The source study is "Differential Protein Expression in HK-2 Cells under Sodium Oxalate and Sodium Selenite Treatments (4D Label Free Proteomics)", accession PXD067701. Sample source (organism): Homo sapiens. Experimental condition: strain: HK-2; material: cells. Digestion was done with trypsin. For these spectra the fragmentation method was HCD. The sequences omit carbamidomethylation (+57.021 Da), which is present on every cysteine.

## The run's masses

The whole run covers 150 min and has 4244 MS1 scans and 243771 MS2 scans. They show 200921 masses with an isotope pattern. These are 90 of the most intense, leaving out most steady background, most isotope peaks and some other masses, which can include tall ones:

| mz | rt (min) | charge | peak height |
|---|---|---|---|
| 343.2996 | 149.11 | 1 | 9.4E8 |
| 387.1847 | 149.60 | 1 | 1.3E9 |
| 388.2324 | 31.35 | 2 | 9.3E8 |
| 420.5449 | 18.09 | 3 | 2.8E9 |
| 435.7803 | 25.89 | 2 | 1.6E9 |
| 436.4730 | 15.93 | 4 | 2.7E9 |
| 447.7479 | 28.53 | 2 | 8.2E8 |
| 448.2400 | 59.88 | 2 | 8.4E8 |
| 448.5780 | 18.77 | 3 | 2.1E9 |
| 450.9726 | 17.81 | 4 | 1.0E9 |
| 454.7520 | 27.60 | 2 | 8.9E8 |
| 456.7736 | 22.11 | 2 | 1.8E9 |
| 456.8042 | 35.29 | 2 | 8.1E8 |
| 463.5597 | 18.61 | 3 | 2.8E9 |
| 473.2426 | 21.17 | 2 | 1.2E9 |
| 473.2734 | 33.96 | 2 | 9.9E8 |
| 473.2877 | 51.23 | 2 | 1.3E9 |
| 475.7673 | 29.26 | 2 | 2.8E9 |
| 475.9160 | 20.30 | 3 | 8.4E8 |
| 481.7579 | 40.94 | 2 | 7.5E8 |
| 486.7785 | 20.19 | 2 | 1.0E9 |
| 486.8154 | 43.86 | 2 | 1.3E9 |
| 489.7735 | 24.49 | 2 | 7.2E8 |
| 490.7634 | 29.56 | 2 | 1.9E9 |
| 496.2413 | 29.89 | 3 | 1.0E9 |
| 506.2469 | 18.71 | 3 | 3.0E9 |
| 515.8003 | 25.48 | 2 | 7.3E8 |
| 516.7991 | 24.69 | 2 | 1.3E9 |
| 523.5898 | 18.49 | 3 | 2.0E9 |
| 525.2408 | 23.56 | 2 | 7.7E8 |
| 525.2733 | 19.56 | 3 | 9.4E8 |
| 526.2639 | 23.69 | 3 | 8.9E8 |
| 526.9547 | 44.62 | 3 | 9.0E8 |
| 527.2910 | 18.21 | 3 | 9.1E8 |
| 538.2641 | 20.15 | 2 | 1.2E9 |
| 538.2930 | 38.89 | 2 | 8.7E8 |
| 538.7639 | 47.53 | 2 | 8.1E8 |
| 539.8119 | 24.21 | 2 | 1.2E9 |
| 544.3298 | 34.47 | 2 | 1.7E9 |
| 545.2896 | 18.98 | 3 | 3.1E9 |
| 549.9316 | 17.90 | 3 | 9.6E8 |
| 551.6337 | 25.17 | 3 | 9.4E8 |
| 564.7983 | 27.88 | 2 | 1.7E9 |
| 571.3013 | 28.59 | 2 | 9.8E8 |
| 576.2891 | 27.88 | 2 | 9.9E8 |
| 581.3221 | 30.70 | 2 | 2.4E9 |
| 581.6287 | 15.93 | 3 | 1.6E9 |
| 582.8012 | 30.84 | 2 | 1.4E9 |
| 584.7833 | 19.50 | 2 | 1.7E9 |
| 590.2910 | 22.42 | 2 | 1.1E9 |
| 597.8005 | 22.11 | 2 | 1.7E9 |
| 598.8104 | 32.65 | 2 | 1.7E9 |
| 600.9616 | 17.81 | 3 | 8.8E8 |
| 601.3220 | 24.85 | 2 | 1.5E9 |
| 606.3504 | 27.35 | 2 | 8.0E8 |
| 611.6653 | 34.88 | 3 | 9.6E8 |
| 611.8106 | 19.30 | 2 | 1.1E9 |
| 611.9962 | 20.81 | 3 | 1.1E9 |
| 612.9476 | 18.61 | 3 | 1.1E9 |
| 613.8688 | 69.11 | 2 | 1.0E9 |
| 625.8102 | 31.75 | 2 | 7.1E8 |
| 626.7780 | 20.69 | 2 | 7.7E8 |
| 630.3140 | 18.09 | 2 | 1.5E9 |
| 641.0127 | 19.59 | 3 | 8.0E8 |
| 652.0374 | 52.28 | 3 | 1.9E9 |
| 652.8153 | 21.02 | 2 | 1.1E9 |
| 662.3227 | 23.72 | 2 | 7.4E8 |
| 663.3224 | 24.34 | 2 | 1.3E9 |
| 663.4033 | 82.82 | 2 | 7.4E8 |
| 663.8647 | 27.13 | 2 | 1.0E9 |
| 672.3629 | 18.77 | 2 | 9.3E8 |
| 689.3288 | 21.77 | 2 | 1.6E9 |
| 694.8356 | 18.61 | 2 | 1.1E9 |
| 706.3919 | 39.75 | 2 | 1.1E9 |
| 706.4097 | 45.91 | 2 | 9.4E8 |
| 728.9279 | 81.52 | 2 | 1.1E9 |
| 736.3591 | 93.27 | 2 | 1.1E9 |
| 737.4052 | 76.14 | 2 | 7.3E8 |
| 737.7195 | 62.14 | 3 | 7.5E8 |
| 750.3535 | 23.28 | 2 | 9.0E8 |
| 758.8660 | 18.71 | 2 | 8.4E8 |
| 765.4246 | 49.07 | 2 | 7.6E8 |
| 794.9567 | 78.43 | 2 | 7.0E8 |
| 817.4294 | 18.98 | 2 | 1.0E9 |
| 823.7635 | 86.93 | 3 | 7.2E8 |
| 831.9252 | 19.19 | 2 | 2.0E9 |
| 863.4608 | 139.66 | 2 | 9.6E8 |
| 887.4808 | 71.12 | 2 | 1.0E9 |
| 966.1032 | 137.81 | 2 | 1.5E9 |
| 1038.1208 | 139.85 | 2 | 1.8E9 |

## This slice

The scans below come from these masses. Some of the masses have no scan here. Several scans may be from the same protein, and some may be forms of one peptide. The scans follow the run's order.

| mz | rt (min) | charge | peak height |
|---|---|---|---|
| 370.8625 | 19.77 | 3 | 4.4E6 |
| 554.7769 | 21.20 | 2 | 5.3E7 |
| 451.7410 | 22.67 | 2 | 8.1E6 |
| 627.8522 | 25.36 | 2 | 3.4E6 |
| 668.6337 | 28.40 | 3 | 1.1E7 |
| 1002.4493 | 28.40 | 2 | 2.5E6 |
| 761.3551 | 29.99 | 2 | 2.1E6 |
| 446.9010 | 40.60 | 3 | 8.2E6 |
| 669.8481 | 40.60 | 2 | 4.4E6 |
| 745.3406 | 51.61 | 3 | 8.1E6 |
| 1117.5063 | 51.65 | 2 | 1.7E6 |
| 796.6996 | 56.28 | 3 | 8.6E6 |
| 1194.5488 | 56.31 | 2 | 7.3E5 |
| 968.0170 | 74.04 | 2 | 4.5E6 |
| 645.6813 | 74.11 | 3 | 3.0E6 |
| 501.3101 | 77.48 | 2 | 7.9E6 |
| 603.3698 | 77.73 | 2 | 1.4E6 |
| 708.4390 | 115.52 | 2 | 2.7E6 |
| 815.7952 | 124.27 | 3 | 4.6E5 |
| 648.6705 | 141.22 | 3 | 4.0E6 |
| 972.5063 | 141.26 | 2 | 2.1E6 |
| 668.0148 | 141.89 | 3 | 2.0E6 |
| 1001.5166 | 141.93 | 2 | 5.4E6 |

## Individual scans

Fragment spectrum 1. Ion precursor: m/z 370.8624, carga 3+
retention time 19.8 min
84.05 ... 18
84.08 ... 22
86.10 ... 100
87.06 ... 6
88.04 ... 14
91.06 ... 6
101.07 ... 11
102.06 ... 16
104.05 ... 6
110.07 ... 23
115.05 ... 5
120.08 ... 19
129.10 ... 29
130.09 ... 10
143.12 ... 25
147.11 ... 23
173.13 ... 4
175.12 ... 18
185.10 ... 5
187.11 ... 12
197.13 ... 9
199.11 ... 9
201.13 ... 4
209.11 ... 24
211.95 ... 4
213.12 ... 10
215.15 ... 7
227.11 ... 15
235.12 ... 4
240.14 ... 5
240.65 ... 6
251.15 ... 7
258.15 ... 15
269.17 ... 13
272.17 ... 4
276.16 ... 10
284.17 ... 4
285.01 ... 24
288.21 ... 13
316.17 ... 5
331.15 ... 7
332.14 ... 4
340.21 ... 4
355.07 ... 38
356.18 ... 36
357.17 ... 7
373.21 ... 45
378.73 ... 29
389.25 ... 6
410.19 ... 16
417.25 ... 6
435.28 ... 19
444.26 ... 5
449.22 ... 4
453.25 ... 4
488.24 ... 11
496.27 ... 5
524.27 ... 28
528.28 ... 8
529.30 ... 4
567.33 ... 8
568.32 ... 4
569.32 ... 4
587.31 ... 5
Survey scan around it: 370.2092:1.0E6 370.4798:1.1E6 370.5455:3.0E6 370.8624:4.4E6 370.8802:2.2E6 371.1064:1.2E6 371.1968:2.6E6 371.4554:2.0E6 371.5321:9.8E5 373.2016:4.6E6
ID: AHFPAVDPEK (prob. 0.99)
Source protein: Protein O-glucosyltransferase 2 (POGLUT2, Q6UW63)
Ions assigned:
147.11 y1 +K
276.16 y2 +E
373.21 y3 +P
187.11 y3²⁺
488.24 y4 +D
587.31 y5 +V
209.11 b2 +AH
356.18 b3 +F
524.27 b5 +PA
129.10 y1-H2O
130.09 y1-NH3
258.15 y2-H2O
496.27 a5
316.17 FPA internal
84.05 imm(E-H2O)
84.08 imm(K-NH3)
88.04 imm(D)
102.06 imm(E)
110.07 imm(H)
120.08 imm(F)

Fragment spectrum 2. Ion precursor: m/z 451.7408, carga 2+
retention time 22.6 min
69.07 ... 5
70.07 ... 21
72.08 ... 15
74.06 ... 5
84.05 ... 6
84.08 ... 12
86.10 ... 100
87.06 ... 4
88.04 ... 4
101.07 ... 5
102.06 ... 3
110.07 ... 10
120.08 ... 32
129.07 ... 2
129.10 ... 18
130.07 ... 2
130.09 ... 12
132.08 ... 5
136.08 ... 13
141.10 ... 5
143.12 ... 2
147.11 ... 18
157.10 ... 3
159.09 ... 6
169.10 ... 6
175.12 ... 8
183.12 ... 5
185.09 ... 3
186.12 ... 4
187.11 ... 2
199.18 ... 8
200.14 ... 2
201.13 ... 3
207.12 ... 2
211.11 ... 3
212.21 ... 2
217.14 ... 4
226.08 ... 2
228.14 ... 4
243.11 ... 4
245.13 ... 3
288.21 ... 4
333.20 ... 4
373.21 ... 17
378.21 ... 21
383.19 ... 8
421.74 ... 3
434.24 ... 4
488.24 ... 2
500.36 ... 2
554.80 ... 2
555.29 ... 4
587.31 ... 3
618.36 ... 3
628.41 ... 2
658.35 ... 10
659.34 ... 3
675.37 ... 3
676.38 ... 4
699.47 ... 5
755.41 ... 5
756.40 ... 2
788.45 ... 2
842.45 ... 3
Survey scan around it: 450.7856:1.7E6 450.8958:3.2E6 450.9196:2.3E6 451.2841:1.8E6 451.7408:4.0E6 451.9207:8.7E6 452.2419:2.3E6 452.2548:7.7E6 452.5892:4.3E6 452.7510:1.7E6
Compared with scan 1, this peptide measures about 208.10 Da lighter. Recurring here: scan 1's y1, y3, y4 and y5.
ID: FPAVDPEK (prob. 0.99)
Source protein: Protein O-glucosyltransferase 2 (POGLUT2, Q6UW63)
Ions assigned:
147.11 y1 +K
373.21 y3 +PE
488.24 y4 +D
587.31 y5 +V
658.35 y6 +A
755.41 y7 +P
378.21 y7²⁺
245.13 b2 +FP
129.10 y1-H2O
130.09 y1-NH3
217.14 a2
70.07 imm(P)
72.08 imm(V)
84.05 imm(E-H2O)
84.08 imm(K-NH3)
88.04 imm(D)
102.06 imm(E)
120.08 imm(F)

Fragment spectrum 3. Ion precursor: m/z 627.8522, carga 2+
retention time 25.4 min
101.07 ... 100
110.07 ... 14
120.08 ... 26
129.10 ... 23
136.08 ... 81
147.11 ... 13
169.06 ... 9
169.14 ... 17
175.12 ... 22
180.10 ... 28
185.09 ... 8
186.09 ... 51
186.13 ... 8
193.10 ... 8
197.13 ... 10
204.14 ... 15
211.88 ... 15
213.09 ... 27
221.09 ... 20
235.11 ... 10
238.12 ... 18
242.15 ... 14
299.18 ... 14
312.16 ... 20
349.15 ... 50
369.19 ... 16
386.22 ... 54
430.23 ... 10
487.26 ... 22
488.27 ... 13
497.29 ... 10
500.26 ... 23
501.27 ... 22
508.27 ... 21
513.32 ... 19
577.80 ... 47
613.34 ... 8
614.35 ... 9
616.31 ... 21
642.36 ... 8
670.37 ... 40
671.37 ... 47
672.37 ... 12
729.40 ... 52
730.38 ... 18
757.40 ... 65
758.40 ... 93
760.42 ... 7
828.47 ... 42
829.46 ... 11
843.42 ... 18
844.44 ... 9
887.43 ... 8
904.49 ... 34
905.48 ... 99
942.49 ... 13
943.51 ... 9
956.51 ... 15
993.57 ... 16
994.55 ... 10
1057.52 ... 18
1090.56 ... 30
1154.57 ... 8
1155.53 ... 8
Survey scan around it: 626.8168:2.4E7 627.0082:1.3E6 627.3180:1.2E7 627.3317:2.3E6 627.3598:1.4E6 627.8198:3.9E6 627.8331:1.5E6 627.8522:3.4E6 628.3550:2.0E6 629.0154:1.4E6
ID: ANLQVSEPQIR (prob. 0.99)
Source protein: Protein O-glucosyltransferase 2 (POGLUT2, Q6UW63)
Ions assigned:
175.12 y1 +R
513.32 y4 +PQI
642.36 y5 +E
729.40 y6 +S
828.47 y7 +V
956.51 y8 +Q
186.09 b2 +AN
299.18 b3 +L
613.34 b6 +QVS
169.06 b2-NH3
101.07 imm(Q)

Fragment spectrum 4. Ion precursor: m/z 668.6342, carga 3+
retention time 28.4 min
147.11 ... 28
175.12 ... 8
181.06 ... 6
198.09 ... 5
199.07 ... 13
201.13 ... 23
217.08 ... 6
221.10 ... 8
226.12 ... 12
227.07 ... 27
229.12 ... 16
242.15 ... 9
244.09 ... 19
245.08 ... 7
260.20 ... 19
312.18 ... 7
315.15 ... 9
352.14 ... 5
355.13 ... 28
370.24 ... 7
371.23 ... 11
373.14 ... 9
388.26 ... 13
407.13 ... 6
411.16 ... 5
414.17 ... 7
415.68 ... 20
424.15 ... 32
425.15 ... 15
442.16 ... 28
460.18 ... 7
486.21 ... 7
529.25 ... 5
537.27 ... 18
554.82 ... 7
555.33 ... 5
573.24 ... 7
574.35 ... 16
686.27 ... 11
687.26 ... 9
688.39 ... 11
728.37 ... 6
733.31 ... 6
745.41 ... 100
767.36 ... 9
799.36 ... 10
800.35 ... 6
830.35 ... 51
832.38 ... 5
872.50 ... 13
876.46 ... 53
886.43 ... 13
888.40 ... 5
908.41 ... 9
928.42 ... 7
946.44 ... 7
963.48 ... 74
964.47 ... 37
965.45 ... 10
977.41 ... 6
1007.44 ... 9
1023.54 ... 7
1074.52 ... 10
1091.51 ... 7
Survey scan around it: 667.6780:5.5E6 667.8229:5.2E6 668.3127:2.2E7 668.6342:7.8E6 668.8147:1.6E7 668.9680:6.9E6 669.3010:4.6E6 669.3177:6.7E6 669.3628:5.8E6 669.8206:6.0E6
ID: VEPQTEDDLFPCTCHR (prob. 0.90)
Source protein: Protein O-glucosyltransferase 2 (POGLUT2, Q6UW63)
Ions assigned:
175.12 y1 +R
312.18 y2 +H
830.35 y6
415.68 y6²⁺
977.41 y7 +F
888.40 y14²⁺
229.12 b2 +VE
799.36 b7
537.27 b5-H2O
201.13 a2

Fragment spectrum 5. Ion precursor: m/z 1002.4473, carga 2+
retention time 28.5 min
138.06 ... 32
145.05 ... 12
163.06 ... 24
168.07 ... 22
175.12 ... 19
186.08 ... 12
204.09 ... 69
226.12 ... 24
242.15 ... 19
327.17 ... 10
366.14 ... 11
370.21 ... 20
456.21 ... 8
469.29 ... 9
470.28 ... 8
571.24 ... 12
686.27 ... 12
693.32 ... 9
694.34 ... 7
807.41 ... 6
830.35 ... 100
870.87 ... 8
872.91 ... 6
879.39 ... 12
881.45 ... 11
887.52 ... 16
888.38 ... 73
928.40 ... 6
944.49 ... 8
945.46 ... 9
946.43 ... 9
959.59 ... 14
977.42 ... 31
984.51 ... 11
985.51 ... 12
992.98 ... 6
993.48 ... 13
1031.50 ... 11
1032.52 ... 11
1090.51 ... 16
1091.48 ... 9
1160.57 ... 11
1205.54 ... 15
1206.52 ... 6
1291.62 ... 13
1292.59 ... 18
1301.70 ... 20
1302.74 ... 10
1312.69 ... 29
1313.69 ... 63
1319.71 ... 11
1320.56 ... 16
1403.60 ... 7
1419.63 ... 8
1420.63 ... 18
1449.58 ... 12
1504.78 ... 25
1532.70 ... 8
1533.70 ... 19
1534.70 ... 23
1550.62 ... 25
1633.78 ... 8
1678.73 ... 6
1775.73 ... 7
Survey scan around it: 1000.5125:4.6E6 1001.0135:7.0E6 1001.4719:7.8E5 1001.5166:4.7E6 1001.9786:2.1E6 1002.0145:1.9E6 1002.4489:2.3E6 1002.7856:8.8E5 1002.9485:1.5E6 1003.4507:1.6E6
The same neutral mass as scan 4, at another charge and at about the same time. Shared peaks include that scan's y1, y6, y7 and y14²⁺.
ID: VEPQTEDDLFPCTCHR (prob. 0.99)
Source protein: Protein O-glucosyltransferase 2 (POGLUT2, Q6UW63)
Ions assigned:
175.12 y1 +R
830.35 y6
977.42 y7 +F
1090.51 y8 +L
1205.54 y9 +D
1320.56 y10 +D
1449.58 y11 +E
1550.62 y12 +T
1678.73 y13 +Q
1775.73 y14 +P
888.38 y14²⁺
1532.70 b13
879.39 y14-H2O²⁺
327.17 PQT internal
456.21 EPQT internal
571.24 PQTED internal
686.27 PQTEDD internal

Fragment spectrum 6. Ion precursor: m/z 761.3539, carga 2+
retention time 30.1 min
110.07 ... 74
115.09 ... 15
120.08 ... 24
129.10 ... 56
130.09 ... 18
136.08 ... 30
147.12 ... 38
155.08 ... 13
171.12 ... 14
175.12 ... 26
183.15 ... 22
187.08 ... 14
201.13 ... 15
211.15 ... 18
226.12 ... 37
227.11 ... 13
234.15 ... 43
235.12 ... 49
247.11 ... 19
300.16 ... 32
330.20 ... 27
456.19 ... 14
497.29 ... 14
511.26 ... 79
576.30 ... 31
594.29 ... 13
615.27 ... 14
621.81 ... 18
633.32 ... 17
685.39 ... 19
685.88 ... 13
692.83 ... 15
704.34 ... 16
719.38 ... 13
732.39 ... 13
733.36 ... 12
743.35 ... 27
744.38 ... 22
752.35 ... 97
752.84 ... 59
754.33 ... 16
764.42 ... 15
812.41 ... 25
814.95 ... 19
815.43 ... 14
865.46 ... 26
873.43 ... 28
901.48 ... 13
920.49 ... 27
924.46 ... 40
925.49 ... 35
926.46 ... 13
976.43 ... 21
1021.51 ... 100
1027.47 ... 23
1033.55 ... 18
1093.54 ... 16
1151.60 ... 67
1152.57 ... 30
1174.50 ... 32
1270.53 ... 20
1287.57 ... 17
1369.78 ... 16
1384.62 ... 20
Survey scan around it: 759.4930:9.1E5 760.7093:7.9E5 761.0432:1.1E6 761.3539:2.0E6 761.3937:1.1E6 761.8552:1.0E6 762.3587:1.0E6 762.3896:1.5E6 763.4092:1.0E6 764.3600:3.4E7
ID: HPIFSWCGSTDSK (prob. 0.80)
Source protein: Protein O-glucosyltransferase 2 (POGLUT2, Q6UW63), if the peptide is right
Ions assigned:
147.12 y1 +K
234.15 y2 +S
1174.50 y10
1287.57 y11 +I
1384.62 y12 +P
692.83 y12²⁺
235.12 b2 +HP
129.10 y1-H2O
130.09 y1-NH3
330.20 b3-H2O
1270.53 b11-H2O
752.35 p-H2O²⁺
752.84 p-NH3²⁺
110.07 imm(H)
120.08 imm(F)

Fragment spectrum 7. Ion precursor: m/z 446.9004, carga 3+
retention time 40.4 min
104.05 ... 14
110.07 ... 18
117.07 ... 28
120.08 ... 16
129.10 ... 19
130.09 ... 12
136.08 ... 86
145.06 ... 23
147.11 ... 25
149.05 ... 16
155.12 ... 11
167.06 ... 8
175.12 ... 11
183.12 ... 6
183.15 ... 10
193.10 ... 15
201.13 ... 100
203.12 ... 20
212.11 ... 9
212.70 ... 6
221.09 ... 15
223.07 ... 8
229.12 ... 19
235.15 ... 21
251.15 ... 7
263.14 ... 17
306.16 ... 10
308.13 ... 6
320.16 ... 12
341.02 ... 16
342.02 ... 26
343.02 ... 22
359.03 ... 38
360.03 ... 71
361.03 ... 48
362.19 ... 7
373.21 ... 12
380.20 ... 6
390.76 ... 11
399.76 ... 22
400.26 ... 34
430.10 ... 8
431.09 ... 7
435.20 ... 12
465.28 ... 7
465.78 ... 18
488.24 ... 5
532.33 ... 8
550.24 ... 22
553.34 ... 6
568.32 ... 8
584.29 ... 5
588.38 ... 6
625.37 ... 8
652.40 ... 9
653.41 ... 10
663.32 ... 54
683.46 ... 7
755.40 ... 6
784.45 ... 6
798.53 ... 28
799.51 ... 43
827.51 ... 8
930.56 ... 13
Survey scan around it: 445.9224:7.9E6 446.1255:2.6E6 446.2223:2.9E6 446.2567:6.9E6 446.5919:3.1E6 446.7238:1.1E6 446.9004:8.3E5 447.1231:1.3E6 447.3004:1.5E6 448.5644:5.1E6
Compared with scan 1, this peptide measures about 228.11 Da heavier. Recurring here: that scan's y1, y3 and y4. Moved by the same mass: scan 1's b3 to 584.29 (b5 here).
ID: DLAHFPAVDPEK (prob. 0.90)
Source protein: Protein O-glucosyltransferase 2 (POGLUT2, Q6UW63)
Ions assigned:
147.11 y1 +K
373.21 y3 +PE
488.24 y4 +D
755.40 y7 +PAV
229.12 b2 +DL
584.29 b5 +AHF
129.10 y1-H2O
130.09 y1-NH3
663.32 b6-H2O
201.13 a2
110.07 imm(H)
120.08 imm(F)

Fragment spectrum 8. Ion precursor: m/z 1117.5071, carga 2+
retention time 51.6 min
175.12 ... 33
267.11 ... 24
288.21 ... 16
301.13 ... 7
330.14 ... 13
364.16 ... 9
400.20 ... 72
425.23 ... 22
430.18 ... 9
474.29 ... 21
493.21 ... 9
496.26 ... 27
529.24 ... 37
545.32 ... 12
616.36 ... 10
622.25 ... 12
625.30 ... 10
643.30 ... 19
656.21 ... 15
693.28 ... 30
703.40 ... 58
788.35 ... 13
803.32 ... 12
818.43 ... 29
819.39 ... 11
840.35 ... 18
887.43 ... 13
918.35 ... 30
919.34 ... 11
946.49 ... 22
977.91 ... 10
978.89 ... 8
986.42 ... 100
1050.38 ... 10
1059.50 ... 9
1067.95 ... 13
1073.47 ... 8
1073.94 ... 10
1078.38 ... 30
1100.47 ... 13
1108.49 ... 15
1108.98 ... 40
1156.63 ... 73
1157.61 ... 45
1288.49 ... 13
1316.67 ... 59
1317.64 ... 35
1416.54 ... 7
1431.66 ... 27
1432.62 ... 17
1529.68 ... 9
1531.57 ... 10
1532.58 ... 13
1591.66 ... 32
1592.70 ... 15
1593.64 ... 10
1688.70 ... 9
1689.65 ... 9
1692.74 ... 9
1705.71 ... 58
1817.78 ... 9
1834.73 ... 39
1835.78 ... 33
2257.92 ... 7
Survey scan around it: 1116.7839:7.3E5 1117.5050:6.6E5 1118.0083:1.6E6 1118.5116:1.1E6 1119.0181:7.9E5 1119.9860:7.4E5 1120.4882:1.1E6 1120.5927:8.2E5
ID: VYHENCDCPLQDSAAWLR (prob. 0.99)
Source protein: Protein O-glucosyltransferase 2 (POGLUT2, Q6UW63)
Ions assigned:
175.12 y1 +R
288.21 y2 +L
474.29 y3 +W
545.32 y4 +A
616.36 y5 +A
703.40 y6 +S
818.43 y7 +D
946.49 y8 +Q
1156.63 y10 +PL
1316.67 y11 +C
1431.66 y12 +D
986.42 y16²⁺
1067.95 y17²⁺ +Y
400.20 b3 +VYH
529.24 b4 +E
803.32 b6 +NC
918.35 b7 +D
1078.38 b8 +C
1288.49 b10 +PL
1531.57 b12 +QD
1689.65 b14 +SA
1688.70 y14-NH3
1817.78 y15-NH3
977.91 y16-NH3²⁺
1050.38 a8
1108.49 p-H2O²⁺
1108.98 p-NH3²⁺
267.11 HE internal
301.13 YH internal
1532.58 b12+i

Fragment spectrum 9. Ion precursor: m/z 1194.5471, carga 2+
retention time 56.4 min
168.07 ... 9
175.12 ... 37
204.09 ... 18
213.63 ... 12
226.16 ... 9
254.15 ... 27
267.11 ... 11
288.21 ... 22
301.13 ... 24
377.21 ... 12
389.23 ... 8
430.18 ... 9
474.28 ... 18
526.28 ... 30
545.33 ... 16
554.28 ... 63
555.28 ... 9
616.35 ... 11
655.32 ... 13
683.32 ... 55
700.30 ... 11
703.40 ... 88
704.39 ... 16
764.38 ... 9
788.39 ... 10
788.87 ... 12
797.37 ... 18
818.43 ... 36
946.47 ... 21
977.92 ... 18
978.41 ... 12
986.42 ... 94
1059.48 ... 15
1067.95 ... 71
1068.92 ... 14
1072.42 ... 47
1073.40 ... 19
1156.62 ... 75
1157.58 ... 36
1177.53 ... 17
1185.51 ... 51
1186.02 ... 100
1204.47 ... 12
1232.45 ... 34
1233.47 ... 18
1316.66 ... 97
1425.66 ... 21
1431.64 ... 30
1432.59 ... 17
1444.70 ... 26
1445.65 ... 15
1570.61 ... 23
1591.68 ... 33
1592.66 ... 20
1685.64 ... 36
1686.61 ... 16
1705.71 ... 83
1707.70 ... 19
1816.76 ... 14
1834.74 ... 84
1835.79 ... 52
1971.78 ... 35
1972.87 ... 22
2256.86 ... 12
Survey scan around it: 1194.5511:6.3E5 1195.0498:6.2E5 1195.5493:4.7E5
Compared with scan 8, this peptide measures about 154.08 Da heavier. The peaks in common include that scan's y6, y7, y8, y10, y11, y12, y16²⁺ and y17²⁺. Moved by the same mass: that scan's b3 to 554.28 (b5 here), b4 to 683.32 (b6 here), b7 to 1072.42 (b9 here), b8 to 1232.45 (b10 here), b12 to 1685.64 (b14 here).
ID: GPVYHENCDCPLQDSAAWLR (prob. 0.99)
Source protein: Protein O-glucosyltransferase 2 (POGLUT2, Q6UW63)
Ions assigned:
175.12 y1 +R
288.21 y2 +L
474.28 y3 +W
545.33 y4 +A
616.35 y5 +A
703.40 y6 +S
818.43 y7 +D
946.47 y8 +Q
1156.62 y10 +PL
1316.66 y11 +C
1431.64 y12 +D
1591.68 y13 +C
1705.71 y14 +N
986.42 y16²⁺ +HE
1067.95 y17²⁺ +Y
254.15 b3 +GPV
554.28 b5 +YH
683.32 b6 +E
797.37 b7 +N
1072.42 b9 +CD
1232.45 b10 +C
1685.64 b14
1816.76 y15-H2O
977.92 y16-NH3²⁺
226.16 a3
526.28 a5
1185.51 p-H2O²⁺
1186.02 p-NH3²⁺

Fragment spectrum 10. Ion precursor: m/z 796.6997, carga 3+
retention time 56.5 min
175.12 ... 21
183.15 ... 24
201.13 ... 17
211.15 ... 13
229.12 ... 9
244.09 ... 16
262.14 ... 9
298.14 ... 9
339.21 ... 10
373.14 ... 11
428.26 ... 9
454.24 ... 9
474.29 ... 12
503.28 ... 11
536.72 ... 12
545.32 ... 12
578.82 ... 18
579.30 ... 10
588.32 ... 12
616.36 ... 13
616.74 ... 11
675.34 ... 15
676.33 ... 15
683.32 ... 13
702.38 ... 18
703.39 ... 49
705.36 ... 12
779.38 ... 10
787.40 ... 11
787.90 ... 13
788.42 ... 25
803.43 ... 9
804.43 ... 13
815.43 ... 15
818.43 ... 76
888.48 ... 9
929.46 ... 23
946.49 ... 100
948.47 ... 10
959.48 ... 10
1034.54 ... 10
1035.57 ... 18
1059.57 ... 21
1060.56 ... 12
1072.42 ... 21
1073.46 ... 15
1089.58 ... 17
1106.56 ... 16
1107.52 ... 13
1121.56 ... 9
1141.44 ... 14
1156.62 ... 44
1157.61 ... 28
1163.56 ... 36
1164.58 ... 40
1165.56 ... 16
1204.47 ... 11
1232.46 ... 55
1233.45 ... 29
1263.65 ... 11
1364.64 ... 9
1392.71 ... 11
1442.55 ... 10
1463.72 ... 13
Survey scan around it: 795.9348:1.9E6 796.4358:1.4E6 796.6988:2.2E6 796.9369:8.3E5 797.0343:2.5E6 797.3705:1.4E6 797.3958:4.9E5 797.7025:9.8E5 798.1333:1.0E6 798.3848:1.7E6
Same neutral mass as scan 9, at another charge and at about the same time. Shared peaks include that scan's y1, y3, y4, y5, y6, y7, y8 and y10.
ID: GPVYHENCDCPLQDSAAWLR (prob. 0.99)
Source protein: Protein O-glucosyltransferase 2 (POGLUT2, Q6UW63)
Ions assigned:
175.12 y1 +R
474.29 y3 +WL
545.32 y4 +A
616.36 y5 +A
703.39 y6 +S
818.43 y7 +D
946.49 y8 +Q
1059.57 y9 +L
1156.62 y10 +P
578.82 y10²⁺
683.32 b6
1072.42 b9 +NCD
536.72 b9²⁺
1232.46 b10 +C
616.74 b10²⁺
929.46 y8-NH3
183.15 PL-CO internal
211.15 PL internal
339.21 PLQ internal
454.24 PLQD internal

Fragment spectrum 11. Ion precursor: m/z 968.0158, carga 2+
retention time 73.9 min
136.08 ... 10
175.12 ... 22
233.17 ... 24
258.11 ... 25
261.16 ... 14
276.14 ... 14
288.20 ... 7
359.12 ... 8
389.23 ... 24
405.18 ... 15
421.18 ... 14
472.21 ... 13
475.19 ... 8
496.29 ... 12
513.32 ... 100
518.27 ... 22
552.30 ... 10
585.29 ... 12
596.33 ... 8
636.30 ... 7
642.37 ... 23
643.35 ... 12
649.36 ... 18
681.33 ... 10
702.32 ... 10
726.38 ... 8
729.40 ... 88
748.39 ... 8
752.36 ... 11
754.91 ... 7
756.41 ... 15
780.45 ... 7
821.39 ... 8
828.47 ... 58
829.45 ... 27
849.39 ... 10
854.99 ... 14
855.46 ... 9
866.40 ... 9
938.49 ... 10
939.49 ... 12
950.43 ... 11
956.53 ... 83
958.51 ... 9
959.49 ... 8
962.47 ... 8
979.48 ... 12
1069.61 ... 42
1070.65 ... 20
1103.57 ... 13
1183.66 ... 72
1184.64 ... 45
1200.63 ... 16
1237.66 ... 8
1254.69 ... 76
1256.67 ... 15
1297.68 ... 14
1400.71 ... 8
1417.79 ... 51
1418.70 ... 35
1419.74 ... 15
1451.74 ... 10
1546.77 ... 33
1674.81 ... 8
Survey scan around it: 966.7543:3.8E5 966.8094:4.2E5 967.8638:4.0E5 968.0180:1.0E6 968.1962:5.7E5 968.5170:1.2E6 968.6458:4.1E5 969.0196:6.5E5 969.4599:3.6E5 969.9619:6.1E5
Against scan 3, the neutral mass is about 680.33 Da heavier. Shared peaks include that scan's y1, y4, y5, y6, y7 and y8. Moved by the same mass: scan 3's b3 to 979.48 (b8 here).
ID: LFQEYANLQVSEPQIR (prob. 0.99)
Source protein: Protein O-glucosyltransferase 2 (POGLUT2, Q6UW63)
Ions assigned:
175.12 y1 +R
288.20 y2 +I
513.32 y4 +PQ
642.37 y5 +E
729.40 y6 +S
828.47 y7 +V
956.53 y8 +Q
1069.61 y9 +L
1183.66 y10 +N
1254.69 y11 +A
261.16 b2 +LF
389.23 b3 +Q
518.27 b4 +E
681.33 b5 +Y
752.36 b6 +A
979.48 b8 +NL
496.29 y4-NH3
939.49 y8-NH3
1237.66 y11-NH3
1400.71 y12-NH3
849.39 b7-NH3
962.47 b8-NH3
233.17 a2
959.49 p-NH3²⁺
258.11 QE internal
276.14 FQ internal
405.18 FQE internal
421.18 QEY internal
136.08 imm(Y)

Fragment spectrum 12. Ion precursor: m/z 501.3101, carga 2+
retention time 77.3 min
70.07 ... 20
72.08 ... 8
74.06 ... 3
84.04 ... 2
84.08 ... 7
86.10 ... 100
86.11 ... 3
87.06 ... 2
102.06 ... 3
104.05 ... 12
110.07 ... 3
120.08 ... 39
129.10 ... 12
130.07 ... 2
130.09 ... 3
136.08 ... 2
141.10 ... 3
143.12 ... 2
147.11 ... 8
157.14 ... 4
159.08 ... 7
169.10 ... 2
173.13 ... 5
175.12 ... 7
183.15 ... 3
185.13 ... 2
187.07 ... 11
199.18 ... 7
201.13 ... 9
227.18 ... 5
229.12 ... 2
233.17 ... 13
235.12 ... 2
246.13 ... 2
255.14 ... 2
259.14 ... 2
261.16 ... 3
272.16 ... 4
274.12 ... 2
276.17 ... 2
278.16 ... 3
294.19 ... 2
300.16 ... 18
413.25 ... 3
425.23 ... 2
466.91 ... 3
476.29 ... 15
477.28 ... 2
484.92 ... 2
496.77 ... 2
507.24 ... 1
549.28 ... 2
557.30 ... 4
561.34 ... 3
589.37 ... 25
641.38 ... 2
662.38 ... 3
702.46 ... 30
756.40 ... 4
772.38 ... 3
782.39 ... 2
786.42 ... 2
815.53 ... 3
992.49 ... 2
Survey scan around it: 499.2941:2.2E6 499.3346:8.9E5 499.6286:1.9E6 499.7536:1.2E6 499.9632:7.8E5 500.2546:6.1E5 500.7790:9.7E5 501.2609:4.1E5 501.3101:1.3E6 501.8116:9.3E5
ID: DAILLSLTR (prob. 0.99)
Source protein: Protein O-glucosyltransferase 2 (POGLUT2, Q6UW63)
Ions assigned:
175.12 y1 +R
276.17 y2 +T
476.29 y4 +SL
589.37 y5 +L
702.46 y6 +L
815.53 y7 +I
187.07 b2 +DA
300.16 b3 +I
413.25 b4 +L
259.14 y2-NH3
159.08 a2
272.16 a3
157.14 AI-CO internal
173.13 LS-CO internal
185.13 AI internal
199.18 IL-CO internal
201.13 LS internal
227.18 IL internal
74.06 imm(T)
86.10 imm(L/I)

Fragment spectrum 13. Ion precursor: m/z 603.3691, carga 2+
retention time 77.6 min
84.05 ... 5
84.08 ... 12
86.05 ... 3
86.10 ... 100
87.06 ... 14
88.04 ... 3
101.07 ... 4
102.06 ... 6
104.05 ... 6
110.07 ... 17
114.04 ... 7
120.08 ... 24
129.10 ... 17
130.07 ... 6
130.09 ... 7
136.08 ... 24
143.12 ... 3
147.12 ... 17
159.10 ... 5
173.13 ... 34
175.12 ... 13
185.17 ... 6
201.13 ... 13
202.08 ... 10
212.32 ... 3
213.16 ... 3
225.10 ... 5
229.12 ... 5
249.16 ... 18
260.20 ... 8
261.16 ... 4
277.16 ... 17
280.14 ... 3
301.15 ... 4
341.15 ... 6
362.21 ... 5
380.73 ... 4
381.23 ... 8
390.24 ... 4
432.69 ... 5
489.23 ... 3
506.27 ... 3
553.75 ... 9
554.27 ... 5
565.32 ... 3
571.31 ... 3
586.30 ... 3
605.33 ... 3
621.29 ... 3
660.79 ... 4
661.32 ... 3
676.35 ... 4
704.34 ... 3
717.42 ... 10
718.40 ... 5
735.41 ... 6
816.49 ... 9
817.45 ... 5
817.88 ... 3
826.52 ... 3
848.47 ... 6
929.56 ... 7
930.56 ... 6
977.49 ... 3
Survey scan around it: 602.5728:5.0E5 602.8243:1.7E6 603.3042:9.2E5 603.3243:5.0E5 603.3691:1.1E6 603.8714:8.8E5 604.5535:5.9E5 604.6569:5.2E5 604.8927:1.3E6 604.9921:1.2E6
ID: YLLVGDSVVLK (prob. 0.99)
Source protein: Protein O-glucosyltransferase 2 (POGLUT2, Q6UW63)
Ions assigned:
147.12 y1 +K
260.20 y2 +L
717.42 y7
816.49 y8 +V
929.56 y9 +L
277.16 b2 +YL
390.24 b3 +L
129.10 y1-H2O
130.09 y1-NH3
249.16 a2
84.08 imm(K-NH3)
86.10 imm(L/I)
88.04 imm(D)
136.08 imm(Y)

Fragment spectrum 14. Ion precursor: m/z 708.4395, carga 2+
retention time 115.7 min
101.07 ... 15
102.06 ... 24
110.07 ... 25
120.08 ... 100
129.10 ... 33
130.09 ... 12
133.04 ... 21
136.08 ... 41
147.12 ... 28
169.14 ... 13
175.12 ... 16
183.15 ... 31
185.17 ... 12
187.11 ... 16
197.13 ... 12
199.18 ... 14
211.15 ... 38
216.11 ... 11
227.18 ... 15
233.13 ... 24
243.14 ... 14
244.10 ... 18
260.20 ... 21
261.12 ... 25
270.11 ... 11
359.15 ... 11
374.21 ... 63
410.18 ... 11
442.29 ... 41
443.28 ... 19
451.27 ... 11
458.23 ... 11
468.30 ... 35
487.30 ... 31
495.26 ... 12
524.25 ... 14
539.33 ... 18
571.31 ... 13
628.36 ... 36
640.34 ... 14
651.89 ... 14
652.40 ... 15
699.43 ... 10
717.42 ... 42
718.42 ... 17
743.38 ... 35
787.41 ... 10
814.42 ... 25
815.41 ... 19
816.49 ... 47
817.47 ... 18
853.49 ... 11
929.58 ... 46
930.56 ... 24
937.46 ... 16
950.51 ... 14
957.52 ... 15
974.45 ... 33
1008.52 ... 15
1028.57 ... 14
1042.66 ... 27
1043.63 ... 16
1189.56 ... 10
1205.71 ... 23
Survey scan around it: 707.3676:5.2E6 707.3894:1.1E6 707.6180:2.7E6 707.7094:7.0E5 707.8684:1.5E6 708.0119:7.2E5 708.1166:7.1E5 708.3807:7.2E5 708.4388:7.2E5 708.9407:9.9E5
Relative to scan 13, the neutral mass is about 210.14 Da heavier. Recurring here: scan 13's y1, y2, y7, y8 and y9. Moved by the same mass: scan 13's b2 to 487.30 (b4 here).
ID: LPYLLVGDSVVLK (prob. 0.99)
Source protein: Protein O-glucosyltransferase 2 (POGLUT2, Q6UW63)
Ions assigned:
147.12 y1 +K
260.20 y2 +L
717.42 y7
816.49 y8 +V
929.58 y9 +L
1042.66 y10 +L
1205.71 y11 +Y
651.89 y12²⁺ +P
211.15 b2 +LP
374.21 b3 +Y
487.30 b4 +L
699.43 b6 +LV
129.10 y1-H2O
130.09 y1-NH3
853.49 b8-H2O
183.15 a2
136.08 imm(Y)
652.40 y12²⁺+i

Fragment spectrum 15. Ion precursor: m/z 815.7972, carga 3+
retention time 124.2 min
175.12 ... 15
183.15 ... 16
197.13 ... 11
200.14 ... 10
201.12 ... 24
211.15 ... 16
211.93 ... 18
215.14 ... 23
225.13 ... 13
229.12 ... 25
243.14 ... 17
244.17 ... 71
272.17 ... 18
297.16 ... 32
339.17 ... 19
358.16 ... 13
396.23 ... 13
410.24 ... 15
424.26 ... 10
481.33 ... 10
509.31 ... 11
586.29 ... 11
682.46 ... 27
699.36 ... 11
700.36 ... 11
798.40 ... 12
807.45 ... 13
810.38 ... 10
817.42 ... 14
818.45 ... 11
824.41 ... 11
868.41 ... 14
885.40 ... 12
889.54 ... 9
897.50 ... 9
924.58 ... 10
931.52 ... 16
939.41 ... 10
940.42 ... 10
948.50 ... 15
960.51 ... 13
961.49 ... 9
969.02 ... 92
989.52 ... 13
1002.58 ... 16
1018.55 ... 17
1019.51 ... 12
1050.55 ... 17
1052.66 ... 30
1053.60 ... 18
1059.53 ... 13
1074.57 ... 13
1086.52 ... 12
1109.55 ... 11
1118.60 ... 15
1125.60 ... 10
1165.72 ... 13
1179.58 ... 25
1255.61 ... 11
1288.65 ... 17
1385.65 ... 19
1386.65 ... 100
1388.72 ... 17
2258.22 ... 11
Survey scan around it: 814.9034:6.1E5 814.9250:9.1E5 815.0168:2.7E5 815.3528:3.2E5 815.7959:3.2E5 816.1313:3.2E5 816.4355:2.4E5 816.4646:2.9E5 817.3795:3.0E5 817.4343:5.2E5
ID: LPAQVPMEYNHLQEIPIIALR (prob. 0.90)
Source protein: E3 ubiquitin-protein ligase HERC2 (HERC2, O95714)
Ions assigned:
175.12 y1 +R
682.46 y6
924.58 y8 +EI
1052.66 y9 +Q
1165.72 y10 +L
969.02 y16²⁺
1018.55 y17²⁺ +V
211.15 b2 +LP
410.24 b4 +AQ
509.31 b5 +V
960.51 y16-NH3²⁺
183.15 a2
297.16 PAQ internal

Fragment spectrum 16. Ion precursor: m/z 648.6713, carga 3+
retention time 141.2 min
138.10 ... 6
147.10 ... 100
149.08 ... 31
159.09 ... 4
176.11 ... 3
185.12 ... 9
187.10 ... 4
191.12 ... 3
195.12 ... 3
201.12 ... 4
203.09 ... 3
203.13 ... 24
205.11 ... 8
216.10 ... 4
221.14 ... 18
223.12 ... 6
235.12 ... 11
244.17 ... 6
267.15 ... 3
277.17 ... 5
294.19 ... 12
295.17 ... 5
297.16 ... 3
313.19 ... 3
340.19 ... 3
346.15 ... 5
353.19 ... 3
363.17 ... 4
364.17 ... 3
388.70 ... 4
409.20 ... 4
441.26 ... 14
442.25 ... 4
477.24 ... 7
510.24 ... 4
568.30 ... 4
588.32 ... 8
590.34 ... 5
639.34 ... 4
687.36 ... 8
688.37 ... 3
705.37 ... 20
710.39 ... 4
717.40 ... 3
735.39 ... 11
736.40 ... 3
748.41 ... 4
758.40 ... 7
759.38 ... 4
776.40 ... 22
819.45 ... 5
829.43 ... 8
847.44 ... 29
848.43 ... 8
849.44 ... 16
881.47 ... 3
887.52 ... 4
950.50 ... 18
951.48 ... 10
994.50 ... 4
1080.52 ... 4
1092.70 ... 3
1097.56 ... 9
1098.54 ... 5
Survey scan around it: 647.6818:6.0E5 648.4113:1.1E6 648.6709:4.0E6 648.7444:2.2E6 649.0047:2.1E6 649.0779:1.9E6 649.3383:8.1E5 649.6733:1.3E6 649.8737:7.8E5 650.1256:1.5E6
ID: HPELIDAAFTNFFFFK (prob. 0.99)
Source protein: Protein O-glucosyltransferase 2 (POGLUT2, Q6UW63)
Ions assigned:
294.19 y2 +FK
441.26 y3 +F
588.32 y4 +F
735.39 y5 +F
849.44 y6 +N
950.50 y7 +T
1097.56 y8 +F
235.12 b2 +HP
364.17 b3 +E
477.24 b4 +L
590.34 b5 +I
705.37 b6 +D
353.19 b6²⁺
776.40 b7 +A
388.70 b7²⁺
847.44 b8 +A
994.50 b9 +F
1080.52 y8-NH3
346.15 b3-H2O
687.36 b6-H2O
758.40 b7-H2O
829.43 b8-H2O
748.41 a7
819.45 a8
340.19 PEL internal
363.17 FTN internal
510.24 FTNF internal
568.30 PELID internal
639.34 PELIDA internal

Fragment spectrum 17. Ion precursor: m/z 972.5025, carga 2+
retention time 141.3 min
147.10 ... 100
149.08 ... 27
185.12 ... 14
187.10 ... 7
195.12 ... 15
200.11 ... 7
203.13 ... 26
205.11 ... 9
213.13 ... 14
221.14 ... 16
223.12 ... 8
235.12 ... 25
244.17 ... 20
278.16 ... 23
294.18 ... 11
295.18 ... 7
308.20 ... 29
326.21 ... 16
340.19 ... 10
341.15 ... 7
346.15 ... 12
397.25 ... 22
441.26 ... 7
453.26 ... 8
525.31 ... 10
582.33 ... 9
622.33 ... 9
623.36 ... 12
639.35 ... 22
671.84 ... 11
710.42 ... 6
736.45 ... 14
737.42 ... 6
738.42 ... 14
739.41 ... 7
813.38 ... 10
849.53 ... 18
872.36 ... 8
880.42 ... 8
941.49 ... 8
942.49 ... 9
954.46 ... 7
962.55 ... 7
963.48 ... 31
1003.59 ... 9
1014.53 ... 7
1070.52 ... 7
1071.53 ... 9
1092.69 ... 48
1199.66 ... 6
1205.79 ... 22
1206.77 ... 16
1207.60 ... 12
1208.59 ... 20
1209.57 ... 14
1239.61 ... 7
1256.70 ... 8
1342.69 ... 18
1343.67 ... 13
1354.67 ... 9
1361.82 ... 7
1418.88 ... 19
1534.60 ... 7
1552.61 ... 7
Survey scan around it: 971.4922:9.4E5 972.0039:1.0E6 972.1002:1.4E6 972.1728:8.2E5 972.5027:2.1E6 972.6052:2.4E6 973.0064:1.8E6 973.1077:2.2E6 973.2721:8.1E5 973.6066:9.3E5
The same neutral mass as scan 16, in a different charge state and at about the same time. The peaks in common include scan 16's b2, y2 and y3.
ID: HPELIDAAFTNFFFFK (prob. 0.90)
Source protein: Protein O-glucosyltransferase 2 (POGLUT2, Q6UW63)
Ions assigned:
294.18 y2 +FK
441.26 y3 +F
1239.61 y10
1354.67 y11 +D
235.12 b2 +HP
1209.57 b11
346.15 b3-H2O
963.48 p-H2O²⁺

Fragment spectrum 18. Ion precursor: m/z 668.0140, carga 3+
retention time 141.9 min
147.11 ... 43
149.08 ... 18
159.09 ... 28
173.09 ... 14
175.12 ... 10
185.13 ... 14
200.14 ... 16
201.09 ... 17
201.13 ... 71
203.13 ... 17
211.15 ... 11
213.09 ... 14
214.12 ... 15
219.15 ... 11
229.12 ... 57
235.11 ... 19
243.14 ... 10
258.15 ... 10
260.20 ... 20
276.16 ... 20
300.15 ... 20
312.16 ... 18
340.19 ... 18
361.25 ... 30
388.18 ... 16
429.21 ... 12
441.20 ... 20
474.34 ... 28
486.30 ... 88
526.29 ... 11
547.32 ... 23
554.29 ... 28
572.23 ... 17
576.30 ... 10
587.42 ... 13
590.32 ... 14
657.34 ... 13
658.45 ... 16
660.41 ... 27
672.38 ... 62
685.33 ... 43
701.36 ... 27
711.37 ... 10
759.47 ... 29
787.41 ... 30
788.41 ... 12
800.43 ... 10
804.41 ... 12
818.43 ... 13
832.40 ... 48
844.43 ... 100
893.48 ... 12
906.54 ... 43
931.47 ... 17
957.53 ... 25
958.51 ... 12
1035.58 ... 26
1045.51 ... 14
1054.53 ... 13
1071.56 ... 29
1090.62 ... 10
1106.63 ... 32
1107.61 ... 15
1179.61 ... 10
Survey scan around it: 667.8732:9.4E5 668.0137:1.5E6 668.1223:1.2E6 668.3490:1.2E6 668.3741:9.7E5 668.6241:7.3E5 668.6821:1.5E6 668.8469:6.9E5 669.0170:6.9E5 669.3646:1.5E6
ID: MPDVELFVNLGDWPLEK (prob. 0.99)
Source protein: Protein O-glucosyltransferase 2 (POGLUT2, Q6UW63)
Ions assigned:
276.16 y2 +EK
486.30 y4 +PL
672.38 y5 +W
787.41 y6 +D
844.43 y7 +G
1071.56 y9 +NL
685.33 b6
832.40 b7 +F
931.47 b8 +V
1045.51 b9 +N
258.15 y2-H2O
1054.53 y9-NH3
657.34 a6
804.41 a7
312.16 PDV internal
340.19 PLE internal
441.20 PDVE internal
554.29 PDVEL internal
701.36 PDVELF internal
159.09 imm(W)

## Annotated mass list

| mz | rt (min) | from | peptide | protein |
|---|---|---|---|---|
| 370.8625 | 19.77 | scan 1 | AHFPAVDPEK | POGLUT2 |
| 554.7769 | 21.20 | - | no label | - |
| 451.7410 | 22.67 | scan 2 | FPAVDPEK | POGLUT2 |
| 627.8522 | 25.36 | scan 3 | ANLQVSEPQIR | POGLUT2 |
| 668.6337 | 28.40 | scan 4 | VEPQTEDDLFPCTCHR | POGLUT2 |
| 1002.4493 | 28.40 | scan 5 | VEPQTEDDLFPCTCHR | POGLUT2 |
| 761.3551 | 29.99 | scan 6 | HPIFSWCGSTDSK (uncertain) | POGLUT2, if the peptide is right |
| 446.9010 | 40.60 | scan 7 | DLAHFPAVDPEK | POGLUT2 |
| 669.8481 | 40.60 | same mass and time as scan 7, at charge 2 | DLAHFPAVDPEK | POGLUT2 |
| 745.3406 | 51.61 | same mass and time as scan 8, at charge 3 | VYHENCDCPLQDSAAWLR | POGLUT2 |
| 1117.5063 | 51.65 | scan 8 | VYHENCDCPLQDSAAWLR | POGLUT2 |
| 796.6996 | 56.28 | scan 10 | GPVYHENCDCPLQDSAAWLR | POGLUT2 |
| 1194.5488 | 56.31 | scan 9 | GPVYHENCDCPLQDSAAWLR | POGLUT2 |
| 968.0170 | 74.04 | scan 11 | LFQEYANLQVSEPQIR | POGLUT2 |
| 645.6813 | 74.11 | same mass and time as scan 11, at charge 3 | LFQEYANLQVSEPQIR | POGLUT2 |
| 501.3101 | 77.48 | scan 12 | DAILLSLTR | POGLUT2 |
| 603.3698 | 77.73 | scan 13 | YLLVGDSVVLK | POGLUT2 |
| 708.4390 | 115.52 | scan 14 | LPYLLVGDSVVLK | POGLUT2 |
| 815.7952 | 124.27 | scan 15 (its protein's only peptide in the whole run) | LPAQVPMEYNHLQEIPIIALR | HERC2 (rests on one peptide) |
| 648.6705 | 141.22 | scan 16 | HPELIDAAFTNFFFFK | POGLUT2 |
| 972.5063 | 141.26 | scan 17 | HPELIDAAFTNFFFFK | POGLUT2 |
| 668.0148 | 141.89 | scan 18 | MPDVELFVNLGDWPLEK | POGLUT2 |
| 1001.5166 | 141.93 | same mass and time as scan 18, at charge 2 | MPDVELFVNLGDWPLEK | POGLUT2 |

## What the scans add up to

- Scans 1, 2, 3, 4, 5, 7, 8, 9, 10, 11, 12, 13, 14, 16, 17 and 18: 13 peptides of Protein O-glucosyltransferase 2 (POGLUT2, Q6UW63). These scans cover residues 130-149, 163-174, 215-223, 227-243, 326-341, 377-389, 459-474 and 480-495 of its 502 residues. Scan 6 may belong here too.